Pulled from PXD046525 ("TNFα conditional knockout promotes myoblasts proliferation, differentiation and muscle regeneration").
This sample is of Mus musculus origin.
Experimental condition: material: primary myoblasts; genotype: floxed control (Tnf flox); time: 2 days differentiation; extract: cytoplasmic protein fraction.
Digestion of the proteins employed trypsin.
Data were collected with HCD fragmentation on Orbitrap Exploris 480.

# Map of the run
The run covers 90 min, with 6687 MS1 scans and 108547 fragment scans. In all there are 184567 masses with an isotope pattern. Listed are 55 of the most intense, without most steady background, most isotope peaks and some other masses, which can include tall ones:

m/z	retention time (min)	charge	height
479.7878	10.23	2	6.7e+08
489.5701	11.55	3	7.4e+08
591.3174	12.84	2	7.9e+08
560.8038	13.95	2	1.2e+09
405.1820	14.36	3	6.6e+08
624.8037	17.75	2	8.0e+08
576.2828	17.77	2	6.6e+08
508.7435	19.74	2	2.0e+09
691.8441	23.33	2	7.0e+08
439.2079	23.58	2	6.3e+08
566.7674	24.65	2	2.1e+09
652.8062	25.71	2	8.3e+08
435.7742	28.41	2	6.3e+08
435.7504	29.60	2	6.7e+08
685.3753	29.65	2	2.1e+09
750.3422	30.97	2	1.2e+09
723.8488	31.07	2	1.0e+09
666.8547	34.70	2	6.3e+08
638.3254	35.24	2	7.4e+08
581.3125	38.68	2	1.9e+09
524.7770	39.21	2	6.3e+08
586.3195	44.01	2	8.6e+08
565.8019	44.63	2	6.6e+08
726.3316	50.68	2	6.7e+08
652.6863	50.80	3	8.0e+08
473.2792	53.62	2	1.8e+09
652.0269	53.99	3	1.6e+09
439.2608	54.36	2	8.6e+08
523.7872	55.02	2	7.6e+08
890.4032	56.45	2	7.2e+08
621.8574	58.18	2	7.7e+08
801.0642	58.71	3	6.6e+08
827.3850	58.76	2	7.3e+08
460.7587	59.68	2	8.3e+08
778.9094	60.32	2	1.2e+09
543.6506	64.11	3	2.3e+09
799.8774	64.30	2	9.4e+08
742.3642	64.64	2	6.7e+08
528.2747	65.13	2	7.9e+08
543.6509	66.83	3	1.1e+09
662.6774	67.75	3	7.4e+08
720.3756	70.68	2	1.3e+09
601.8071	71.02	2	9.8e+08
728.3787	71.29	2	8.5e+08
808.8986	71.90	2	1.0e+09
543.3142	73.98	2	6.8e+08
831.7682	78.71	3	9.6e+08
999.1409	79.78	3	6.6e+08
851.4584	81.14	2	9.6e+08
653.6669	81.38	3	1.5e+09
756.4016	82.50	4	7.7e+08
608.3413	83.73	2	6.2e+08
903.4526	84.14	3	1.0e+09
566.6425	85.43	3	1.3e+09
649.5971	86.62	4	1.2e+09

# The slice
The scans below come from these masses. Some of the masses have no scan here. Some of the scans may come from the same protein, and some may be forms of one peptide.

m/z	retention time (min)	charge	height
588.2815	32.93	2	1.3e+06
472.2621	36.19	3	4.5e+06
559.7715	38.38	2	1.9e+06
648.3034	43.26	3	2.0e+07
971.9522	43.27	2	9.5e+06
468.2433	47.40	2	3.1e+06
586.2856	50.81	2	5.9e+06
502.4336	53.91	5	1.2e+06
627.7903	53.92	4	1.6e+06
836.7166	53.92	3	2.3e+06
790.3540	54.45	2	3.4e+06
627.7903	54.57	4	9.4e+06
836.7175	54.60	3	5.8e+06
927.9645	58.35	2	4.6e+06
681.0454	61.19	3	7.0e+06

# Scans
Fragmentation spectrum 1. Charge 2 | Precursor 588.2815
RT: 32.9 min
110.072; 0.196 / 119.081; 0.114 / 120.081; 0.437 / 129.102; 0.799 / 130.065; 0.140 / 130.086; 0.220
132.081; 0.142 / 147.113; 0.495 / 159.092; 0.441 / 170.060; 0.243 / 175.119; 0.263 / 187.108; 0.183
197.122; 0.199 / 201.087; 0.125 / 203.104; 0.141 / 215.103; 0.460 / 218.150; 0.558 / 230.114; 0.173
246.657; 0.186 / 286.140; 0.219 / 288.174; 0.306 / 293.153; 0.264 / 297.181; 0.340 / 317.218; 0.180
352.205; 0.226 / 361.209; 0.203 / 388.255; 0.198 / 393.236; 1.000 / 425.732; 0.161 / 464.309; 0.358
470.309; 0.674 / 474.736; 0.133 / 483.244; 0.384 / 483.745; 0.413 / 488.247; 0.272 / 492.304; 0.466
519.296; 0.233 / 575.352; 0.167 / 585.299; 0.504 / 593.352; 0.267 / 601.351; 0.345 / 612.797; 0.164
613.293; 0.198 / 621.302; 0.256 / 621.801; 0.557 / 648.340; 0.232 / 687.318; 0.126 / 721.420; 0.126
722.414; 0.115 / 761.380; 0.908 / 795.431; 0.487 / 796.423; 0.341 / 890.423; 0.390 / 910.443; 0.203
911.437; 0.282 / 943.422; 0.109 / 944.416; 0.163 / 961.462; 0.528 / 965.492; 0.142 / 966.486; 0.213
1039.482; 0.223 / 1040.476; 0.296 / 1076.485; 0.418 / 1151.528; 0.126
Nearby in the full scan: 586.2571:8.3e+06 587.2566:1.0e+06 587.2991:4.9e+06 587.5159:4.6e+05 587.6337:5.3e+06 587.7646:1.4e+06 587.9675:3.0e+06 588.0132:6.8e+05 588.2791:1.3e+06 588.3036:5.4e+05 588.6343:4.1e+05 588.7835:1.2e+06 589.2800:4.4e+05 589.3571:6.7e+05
Top candidate: VDAEC(cam)MPVVR [99%]
Protein: Galectin-3-binding protein (Lgals3bp, Q07797)
What each peak is:
175.119 y1+
187.108 a2+
215.103 b2+
286.140 b3+
470.309 y4+
601.351 y5+
761.380 y6+
890.423 y7+
961.462 y8+
1076.485 y9+
Probably mixed in: RVHVTQEDFEMAVAK, charge 3, m/z 587.30; its peaks: y1+ 147.113, y2+ 218.150, y3+ 317.218, y4+ 388.255, b3+ 393.236, b4+ 492.304, y5+ 519.296, b5+ 593.352, y6+ 648.340, y9+ 1039.482

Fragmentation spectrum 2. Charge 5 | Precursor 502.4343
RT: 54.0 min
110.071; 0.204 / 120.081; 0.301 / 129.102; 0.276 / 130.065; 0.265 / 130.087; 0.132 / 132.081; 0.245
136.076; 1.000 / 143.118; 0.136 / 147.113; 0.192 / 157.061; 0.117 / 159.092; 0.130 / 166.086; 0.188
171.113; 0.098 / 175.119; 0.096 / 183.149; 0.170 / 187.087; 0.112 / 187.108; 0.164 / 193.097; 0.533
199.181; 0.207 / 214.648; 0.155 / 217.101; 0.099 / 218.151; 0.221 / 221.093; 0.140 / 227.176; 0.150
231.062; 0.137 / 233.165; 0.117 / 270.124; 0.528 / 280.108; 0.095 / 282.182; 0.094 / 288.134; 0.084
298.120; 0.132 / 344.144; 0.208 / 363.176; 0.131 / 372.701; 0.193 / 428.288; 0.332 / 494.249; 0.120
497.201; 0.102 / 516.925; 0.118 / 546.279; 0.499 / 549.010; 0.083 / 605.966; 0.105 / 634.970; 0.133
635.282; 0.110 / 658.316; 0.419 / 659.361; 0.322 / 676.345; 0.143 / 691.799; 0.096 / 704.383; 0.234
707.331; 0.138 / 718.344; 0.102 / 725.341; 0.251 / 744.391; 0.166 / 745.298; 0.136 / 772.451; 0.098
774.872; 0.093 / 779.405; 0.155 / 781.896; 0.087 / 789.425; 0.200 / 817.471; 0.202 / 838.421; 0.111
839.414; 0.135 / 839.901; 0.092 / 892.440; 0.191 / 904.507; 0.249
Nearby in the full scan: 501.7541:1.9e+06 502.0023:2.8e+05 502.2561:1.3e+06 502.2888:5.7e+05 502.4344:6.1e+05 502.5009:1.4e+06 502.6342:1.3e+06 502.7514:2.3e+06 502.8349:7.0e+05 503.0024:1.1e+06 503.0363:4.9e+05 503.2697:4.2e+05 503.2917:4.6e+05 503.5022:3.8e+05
Top candidate: EWGYASHN(deam)GPDHWHELYPIAK [85%]
Protein: Carbonic anhydrase 3 (Ca3, P16015)
What each peak is:
110.071 imm(H)
129.102 y1-H2O+
130.087 y1-NH3+
136.076 imm(Y)
147.113 y1+
159.092 imm(W)
214.648 y4++
218.151 y2+
282.182 internal PIA
288.134 a2+
298.120 b2-H2O+
428.288 y4+
658.316 y17+++
781.896 y13++
839.414 y14++

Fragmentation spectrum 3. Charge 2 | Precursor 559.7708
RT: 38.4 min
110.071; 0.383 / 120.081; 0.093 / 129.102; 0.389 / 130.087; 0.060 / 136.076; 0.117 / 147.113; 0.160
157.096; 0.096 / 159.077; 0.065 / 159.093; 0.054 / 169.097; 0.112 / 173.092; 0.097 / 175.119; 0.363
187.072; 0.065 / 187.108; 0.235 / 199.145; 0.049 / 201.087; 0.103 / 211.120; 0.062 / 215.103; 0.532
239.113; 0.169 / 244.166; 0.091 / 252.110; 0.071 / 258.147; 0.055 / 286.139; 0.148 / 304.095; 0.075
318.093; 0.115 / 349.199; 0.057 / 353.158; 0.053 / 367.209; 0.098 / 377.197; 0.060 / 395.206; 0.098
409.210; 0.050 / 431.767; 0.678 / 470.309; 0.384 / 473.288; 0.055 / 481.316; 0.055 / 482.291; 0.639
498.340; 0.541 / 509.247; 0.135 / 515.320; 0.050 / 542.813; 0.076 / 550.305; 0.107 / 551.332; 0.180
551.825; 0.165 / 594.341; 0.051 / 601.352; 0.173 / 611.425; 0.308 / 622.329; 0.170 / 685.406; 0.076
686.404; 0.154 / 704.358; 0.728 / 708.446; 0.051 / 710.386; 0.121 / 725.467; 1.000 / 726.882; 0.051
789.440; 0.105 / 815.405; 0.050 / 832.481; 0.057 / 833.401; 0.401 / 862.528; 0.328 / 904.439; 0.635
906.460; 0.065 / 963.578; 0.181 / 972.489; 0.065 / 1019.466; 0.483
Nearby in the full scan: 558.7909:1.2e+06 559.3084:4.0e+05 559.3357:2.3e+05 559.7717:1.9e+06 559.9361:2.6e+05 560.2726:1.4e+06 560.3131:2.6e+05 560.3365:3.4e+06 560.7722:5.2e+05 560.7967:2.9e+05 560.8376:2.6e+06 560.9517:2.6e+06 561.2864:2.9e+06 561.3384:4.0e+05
Against scan 1, this peptide measures about 57.02 Da lighter. Recurring here: that scan's b2+, b3+, y1+, y4+ and y5+. Moved by the same mass: that scan's y6+ to 704.358, y7+ to 833.401, y8+ to 904.439, y9+ to 1019.466.
Top candidate: VDAECMPVVR [99%]
Protein: Galectin-3-binding protein (Lgals3bp, Q07797)
What each peak is:
175.119 y1+
187.108 a2+
215.103 b2+
258.147 a3+
286.139 b3+
304.095 internal AEC
470.309 y4+
601.352 y5+
704.358 y6+
833.401 y7+
904.439 y8+
1019.466 y9+

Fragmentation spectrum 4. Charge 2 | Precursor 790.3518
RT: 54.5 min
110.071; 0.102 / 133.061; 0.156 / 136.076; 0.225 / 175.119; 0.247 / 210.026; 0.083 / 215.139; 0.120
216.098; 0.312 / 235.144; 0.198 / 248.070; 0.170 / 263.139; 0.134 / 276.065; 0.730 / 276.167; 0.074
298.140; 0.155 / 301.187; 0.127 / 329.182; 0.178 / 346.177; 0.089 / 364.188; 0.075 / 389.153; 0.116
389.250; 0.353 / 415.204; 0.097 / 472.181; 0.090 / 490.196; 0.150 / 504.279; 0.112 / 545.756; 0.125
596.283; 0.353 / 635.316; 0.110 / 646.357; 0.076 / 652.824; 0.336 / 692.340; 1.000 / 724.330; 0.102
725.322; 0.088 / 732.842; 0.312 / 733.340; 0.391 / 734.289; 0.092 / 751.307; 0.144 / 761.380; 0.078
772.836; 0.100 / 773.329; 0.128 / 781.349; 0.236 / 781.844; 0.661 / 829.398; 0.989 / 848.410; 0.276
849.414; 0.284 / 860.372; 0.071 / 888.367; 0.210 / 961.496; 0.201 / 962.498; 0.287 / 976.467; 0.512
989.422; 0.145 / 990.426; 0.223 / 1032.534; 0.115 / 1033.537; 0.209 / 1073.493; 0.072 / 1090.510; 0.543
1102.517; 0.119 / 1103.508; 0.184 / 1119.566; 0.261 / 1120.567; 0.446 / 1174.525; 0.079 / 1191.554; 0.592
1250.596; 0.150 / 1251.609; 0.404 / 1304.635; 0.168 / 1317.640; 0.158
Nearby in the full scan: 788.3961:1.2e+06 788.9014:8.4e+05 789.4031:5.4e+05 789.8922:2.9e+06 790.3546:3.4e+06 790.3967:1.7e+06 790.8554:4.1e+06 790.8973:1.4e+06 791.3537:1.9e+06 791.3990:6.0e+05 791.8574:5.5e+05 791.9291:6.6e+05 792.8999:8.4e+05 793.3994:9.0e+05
Top candidate: none found

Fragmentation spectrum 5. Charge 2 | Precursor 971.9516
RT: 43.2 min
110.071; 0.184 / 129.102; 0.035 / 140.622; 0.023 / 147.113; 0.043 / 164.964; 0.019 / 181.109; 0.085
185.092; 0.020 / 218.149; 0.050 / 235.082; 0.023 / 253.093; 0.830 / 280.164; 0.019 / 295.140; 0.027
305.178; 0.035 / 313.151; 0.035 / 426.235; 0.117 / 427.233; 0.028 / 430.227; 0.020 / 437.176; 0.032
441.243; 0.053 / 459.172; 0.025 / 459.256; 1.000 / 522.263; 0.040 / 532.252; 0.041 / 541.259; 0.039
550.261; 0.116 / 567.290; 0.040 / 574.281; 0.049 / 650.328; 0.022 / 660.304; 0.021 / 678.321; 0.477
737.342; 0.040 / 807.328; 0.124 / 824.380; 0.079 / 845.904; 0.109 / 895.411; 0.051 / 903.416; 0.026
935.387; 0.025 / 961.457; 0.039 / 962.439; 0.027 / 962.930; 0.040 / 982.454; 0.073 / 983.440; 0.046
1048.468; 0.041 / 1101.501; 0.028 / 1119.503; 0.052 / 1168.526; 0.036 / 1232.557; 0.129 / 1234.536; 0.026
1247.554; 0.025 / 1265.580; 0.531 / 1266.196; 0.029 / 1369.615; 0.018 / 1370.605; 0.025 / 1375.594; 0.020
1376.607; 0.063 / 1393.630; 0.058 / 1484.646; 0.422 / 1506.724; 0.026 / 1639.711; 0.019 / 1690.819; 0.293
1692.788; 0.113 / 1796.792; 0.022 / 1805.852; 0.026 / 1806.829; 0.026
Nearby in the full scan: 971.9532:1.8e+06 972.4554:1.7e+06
Top candidate: HDPSLQPWSASYDPGSAK [99%]
Protein: Carbonic anhydrase 3 (Ca3, P16015)
What each peak is:
110.071 imm(H)
129.102 y1-H2O+
147.113 y1+
185.092 internal PS
218.149 y2+
235.082 b2-H2O+
253.093 b2+
305.178 y3+
313.151 internal PGSA
426.235 internal PSLQ
437.176 b4+
441.243 y5-H2O+
459.256 y5+
522.263 a5+
532.252 b5-H2O+
550.261 b5+
574.281 y6+
650.328 a6+
660.304 b6-H2O+
678.321 b6+
737.342 y7+
824.380 y8+
845.904 y16++
895.411 y9+
903.416 y17++
961.457 b8+
962.930 parent-H2O++
982.454 y10+
1048.468 b9+
1101.501 b10-H2O+
1119.503 b10+
1168.526 y11+
1247.554 y12-H2O+
1265.580 y12+
1369.615 b12+
1376.607 y13-NH3+
1393.630 y13+
1484.646 b13+
1506.724 y14+
1690.819 y16+
1796.792 b17+
1805.852 y17+

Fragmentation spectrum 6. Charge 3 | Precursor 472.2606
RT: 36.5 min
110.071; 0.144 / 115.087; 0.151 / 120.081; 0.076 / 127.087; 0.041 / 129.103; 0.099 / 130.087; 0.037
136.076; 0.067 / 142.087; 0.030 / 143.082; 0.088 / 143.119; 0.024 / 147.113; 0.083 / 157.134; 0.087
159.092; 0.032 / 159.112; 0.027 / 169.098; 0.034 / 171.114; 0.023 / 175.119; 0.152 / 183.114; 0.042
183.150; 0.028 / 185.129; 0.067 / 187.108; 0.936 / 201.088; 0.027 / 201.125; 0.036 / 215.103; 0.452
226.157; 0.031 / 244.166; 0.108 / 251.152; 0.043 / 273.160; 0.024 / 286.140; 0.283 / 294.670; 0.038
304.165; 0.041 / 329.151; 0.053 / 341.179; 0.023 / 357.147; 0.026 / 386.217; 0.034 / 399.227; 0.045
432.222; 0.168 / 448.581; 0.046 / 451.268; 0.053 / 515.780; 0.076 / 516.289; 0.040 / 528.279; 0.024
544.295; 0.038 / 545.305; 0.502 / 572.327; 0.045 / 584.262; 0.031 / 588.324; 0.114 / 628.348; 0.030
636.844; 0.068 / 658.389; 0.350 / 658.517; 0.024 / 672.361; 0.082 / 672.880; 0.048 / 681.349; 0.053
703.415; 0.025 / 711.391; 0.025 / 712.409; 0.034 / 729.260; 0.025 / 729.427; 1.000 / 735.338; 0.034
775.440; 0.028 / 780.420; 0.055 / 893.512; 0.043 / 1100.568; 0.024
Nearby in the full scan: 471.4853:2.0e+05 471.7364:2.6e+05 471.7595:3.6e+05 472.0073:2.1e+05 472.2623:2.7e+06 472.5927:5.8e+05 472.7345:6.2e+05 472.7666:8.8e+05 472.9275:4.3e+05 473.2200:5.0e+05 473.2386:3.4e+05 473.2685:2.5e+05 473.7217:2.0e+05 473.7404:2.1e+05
Top candidate: AAELHLVHWNPK [99%]
Protein: Carbonic anhydrase 3 (Ca3, P16015)
What each peak is:
110.071 imm(H)
115.087 a2+
129.103 y1-H2O+
130.087 y1-NH3+
143.082 b2+
147.113 y1+
159.092 imm(W)
226.157 y2-H2O+
244.166 y2+
341.179 y5++
448.581 y11+++
515.780 y8++
544.295 y4+
572.327 y9++
636.844 y10++
672.361 y11++
681.349 y5+
780.420 y6+
893.512 y7+

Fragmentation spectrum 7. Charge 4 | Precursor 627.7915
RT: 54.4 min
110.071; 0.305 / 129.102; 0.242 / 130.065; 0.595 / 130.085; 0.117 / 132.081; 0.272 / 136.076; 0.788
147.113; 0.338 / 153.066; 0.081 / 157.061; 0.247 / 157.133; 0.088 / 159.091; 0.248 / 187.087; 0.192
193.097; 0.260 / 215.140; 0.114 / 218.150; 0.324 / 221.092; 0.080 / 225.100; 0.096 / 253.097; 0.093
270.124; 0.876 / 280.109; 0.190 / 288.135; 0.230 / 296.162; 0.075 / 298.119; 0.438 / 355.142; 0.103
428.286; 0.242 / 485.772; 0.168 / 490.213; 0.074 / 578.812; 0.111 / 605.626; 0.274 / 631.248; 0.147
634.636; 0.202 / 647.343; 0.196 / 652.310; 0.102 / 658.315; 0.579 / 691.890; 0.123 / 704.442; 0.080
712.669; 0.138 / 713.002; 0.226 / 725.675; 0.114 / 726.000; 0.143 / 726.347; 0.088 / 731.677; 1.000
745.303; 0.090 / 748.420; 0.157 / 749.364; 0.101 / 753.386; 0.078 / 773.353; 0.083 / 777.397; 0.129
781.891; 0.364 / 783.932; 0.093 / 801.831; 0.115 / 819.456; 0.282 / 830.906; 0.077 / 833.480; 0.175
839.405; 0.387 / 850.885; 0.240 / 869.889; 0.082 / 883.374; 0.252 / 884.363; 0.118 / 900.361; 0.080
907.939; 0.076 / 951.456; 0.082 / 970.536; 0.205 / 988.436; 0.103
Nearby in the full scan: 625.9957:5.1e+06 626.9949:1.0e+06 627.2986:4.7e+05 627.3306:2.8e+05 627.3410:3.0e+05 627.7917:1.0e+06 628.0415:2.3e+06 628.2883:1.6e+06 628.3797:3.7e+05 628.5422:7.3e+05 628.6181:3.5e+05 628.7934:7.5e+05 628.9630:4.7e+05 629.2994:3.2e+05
The same neutral mass as scan 2, at another charge and at about the same time. Recurring here: scan 2's y1+, y2+, y4+, y13++, y14++ and y17+++.
Top candidate: EWGYASHN(deam)GPDHWHELYPIAK [99%]
Protein: Carbonic anhydrase 3 (Ca3, P16015)
What each peak is:
110.071 imm(H)
129.102 y1-H2O+
130.085 y1-NH3+
136.076 imm(Y)
147.113 y1+
159.091 imm(W)
193.097 internal GY-CO
218.150 y2+
221.092 internal GY
225.100 internal SH
288.135 a2+
298.119 b2-H2O+
355.142 b3-H2O+
428.286 y4+
485.772 y8++
578.812 y9++
605.626 y15+++
634.636 y16+++
647.343 y10++
658.315 y17+++
704.442 y6+
712.669 y18+++
713.002 y18+++ 13C
731.677 y19+++
753.386 y12++
781.891 y13++
833.480 y7+
839.405 y14++
907.939 y15++
951.456 y16++
970.536 y8+

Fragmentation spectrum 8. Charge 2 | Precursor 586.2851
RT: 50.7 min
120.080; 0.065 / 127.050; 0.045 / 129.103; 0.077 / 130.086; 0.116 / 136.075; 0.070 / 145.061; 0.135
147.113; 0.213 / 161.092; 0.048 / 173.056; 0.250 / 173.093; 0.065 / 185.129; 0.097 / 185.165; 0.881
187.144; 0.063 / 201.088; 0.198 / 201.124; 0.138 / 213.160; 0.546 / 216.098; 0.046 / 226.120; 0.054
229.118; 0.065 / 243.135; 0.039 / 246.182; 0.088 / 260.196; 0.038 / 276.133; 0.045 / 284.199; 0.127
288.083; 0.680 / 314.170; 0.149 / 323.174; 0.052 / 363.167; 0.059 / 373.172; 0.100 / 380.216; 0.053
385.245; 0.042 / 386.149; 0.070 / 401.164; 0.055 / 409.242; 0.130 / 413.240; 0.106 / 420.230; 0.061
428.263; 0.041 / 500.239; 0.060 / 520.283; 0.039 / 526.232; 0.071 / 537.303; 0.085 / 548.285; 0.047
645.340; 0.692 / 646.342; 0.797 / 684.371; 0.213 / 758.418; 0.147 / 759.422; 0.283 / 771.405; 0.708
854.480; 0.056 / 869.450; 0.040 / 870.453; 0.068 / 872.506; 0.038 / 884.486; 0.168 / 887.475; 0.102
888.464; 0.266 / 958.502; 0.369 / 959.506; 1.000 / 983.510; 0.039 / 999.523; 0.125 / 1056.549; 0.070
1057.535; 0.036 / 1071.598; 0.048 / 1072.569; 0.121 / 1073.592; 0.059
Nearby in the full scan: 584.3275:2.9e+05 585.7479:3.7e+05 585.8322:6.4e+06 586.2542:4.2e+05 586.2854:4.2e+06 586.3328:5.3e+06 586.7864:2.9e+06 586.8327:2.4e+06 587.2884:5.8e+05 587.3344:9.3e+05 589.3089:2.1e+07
Top candidate: N(deam)GDLSFQYVK [98%]
Protein: Glucosamine-6-phosphate deaminase 1 (Gnpda1, O88958)
What each peak is:
120.080 imm(F)
129.103 y1-H2O+
130.086 y1-NH3+
136.075 imm(Y)
145.061 a2+
147.113 y1+
173.056 b2+
246.182 y2+
288.083 b3+
363.167 internal SFQ
373.172 a4+
401.164 b4+
409.242 y3+
520.283 y4-NH3+
526.232 internal SFQY
537.303 y4+
684.371 y5+
771.405 y6+
884.486 y7+
999.523 y8+
1056.549 y9+

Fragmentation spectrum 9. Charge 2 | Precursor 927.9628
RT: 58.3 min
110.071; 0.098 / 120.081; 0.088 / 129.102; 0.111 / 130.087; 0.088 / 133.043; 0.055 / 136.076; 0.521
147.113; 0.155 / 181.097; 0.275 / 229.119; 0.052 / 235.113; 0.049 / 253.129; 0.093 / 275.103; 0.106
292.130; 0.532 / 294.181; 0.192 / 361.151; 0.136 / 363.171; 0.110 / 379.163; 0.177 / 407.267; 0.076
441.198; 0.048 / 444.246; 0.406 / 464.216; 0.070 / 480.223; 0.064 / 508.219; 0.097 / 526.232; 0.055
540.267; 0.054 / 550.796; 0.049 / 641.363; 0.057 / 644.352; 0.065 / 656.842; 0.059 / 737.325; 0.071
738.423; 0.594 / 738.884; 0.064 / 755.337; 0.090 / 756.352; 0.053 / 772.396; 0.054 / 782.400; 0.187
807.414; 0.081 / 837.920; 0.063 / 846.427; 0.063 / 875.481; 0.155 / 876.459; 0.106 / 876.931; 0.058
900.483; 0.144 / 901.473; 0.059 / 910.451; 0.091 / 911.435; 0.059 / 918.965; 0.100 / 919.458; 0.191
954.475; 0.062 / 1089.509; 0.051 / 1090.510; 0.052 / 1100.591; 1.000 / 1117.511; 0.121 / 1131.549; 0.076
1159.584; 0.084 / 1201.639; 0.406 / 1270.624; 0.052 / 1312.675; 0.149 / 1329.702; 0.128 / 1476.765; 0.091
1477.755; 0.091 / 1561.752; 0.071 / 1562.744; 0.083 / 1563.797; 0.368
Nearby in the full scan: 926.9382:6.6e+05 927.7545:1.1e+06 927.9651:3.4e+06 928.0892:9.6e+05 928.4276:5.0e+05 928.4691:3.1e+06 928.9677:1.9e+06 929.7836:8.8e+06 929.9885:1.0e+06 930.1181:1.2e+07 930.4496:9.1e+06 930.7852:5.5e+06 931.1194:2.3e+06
Top candidate: YQSFQTPQHPSFLFK [99%]
Protein: Galectin-3-binding protein (Lgals3bp, Q07797)
What each peak is:
110.071 imm(H)
120.081 imm(F)
129.102 y1-H2O+
130.087 y1-NH3+
136.076 imm(Y)
147.113 y1+
275.103 b2-NH3+
292.130 b2+
294.181 y2+
361.151 b3-H2O+
379.163 b3+
407.267 y3+
464.216 internal SFQT
508.219 b4-H2O+
526.232 b4+
550.796 y9++
641.363 y5+
656.842 y11-NH3++
737.325 b6-H2O+
738.423 y6+
738.884 y12++
755.337 b6+
782.400 y13++
837.920 y14-NH3++
846.427 y14++
875.481 y7+
918.965 parent-H2O++
919.458 parent-NH3++
1089.509 a9+
1090.510 a9+ 13C
1100.591 y9+
1117.511 b9+
1201.639 y10+
1312.675 y11-NH3+
1329.702 y11+
1476.765 y12+
1561.752 b13+
1562.744 b13+ 13C
1563.797 y13+

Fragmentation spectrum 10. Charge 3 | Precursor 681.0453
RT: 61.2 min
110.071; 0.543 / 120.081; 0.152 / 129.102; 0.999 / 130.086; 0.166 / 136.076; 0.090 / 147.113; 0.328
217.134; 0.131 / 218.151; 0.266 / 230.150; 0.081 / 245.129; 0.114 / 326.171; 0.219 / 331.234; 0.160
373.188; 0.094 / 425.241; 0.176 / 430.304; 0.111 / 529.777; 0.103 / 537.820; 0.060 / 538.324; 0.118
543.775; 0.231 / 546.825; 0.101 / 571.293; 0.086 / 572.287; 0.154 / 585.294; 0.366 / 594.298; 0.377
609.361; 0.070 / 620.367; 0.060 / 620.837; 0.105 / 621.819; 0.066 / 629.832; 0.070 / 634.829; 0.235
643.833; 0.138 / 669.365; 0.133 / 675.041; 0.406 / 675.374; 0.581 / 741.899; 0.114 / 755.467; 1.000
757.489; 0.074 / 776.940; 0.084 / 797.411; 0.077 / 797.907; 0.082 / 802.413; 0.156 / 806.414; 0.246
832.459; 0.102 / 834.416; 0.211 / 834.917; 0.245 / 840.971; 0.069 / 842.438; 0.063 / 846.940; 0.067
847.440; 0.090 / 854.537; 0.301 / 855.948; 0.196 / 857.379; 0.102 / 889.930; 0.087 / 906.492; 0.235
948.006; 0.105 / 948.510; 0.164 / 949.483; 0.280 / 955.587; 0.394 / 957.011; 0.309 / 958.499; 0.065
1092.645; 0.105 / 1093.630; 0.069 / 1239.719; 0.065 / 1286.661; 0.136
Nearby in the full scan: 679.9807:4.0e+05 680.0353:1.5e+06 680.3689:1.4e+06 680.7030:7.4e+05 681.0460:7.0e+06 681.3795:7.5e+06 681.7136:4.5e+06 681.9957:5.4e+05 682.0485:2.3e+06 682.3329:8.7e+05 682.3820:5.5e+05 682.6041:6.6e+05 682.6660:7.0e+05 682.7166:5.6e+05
Top candidate: KTMQALEFHTVPVEVLAK [99%]
Protein: Galectin-3-binding protein (Lgals3bp, Q07797)
What each peak is:
110.071 imm(H)
120.081 imm(F)
129.102 y1-H2O+
130.086 y1-NH3+
147.113 y1+
218.151 y2+
230.150 b2+
245.129 b4++
326.171 internal PVE
331.234 y3+
425.241 internal VPVE
430.304 y4+
537.820 y10-H2O++
538.324 internal PVEVL
543.775 b9++
546.825 y10++
585.294 b10-H2O++
594.298 b10++
609.361 internal PVEVLA
634.829 b11-H2O++
643.833 b11++
675.041 parent-H2O+++
675.374 parent-NH3+++
741.899 b13++
755.467 y7+
776.940 y14++
797.411 b14-H2O++
797.907 b14-NH3++
802.413 b7+
806.414 b14++
832.459 y15-NH3++
840.971 y15++
846.940 b15-H2O++
847.440 b15-NH3++
854.537 y8+
855.948 b15++
906.492 y16++
948.006 b17++
948.510 y17-NH3++
949.483 b8+
955.587 y9+
957.011 y17++
1092.645 y10+
1239.719 y11+
1286.661 b11+

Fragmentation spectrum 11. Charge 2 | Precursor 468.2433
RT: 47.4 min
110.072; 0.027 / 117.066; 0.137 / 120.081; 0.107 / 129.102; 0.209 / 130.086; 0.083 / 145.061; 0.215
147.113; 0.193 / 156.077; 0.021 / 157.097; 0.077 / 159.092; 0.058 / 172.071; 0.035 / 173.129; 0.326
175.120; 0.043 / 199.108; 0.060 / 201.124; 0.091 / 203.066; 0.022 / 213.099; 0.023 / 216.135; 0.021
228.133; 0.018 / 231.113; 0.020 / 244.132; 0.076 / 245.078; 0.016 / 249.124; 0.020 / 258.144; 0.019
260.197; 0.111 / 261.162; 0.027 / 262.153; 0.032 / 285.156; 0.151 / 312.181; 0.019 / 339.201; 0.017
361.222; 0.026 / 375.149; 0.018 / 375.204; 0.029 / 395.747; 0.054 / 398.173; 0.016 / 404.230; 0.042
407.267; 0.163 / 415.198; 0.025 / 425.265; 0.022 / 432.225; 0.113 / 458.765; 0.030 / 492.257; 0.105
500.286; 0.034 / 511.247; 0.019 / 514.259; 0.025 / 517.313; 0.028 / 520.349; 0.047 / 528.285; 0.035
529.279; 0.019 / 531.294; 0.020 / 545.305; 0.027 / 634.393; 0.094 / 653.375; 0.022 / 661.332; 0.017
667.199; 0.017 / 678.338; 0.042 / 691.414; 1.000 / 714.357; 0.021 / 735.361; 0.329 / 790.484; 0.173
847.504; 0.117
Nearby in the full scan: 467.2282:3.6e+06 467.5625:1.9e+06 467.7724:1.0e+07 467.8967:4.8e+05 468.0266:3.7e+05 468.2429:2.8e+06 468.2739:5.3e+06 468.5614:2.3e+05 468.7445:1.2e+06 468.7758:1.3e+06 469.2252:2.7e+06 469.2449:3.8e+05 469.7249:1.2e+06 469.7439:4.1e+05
Top candidate: SLGWMVSR [99%]
Protein: Galectin-3-binding protein (Lgals3bp, Q07797)
What each peak is:
159.092 imm(W)
173.129 a2+
175.120 y1+
201.124 b2+
258.144 b3+
262.153 y2+
361.222 y3+
375.149 internal GWM
492.257 y4+
678.338 y5+
735.361 y6+

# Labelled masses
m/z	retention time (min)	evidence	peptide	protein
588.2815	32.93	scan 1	VDAEC(cam)MPVVR	Lgals3bp
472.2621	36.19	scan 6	AAELHLVHWNPK	Ca3
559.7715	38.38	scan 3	VDAECMPVVR	Lgals3bp
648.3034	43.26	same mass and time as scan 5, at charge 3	HDPSLQPWSASYDPGSAK	Ca3
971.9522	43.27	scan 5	HDPSLQPWSASYDPGSAK	Ca3
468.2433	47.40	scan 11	SLGWMVSR	Lgals3bp
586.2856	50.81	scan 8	N(deam)GDLSFQYVK	Gnpda1
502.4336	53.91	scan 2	EWGYASHN(deam)GPDHWHELYPIAK	Ca3
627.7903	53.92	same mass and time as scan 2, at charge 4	EWGYASHN(deam)GPDHWHELYPIAK	Ca3
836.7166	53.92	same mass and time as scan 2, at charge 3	EWGYASHN(deam)GPDHWHELYPIAK	Ca3
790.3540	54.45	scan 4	unknown	-
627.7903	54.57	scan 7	EWGYASHN(deam)GPDHWHELYPIAK	Ca3
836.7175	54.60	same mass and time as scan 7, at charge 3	EWGYASHN(deam)GPDHWHELYPIAK	Ca3
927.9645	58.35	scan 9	YQSFQTPQHPSFLFK	Lgals3bp
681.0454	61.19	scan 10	KTMQALEFHTVPVEVLAK	Lgals3bp

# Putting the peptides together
- Scans 1, 3, 9, 10 and 11: 4 peptides of Galectin-3-binding protein (Lgals3bp, Q07797). These scans cover residues 105-112, 197-206, 376-393 and 450-464 of its 577 residues.
- Scans 2, 5, 6 and 7: 3 peptides of Carbonic anhydrase 3 (Ca3, P16015). These scans cover residues 4-24, 40-57 and 115-126 of its 260 residues.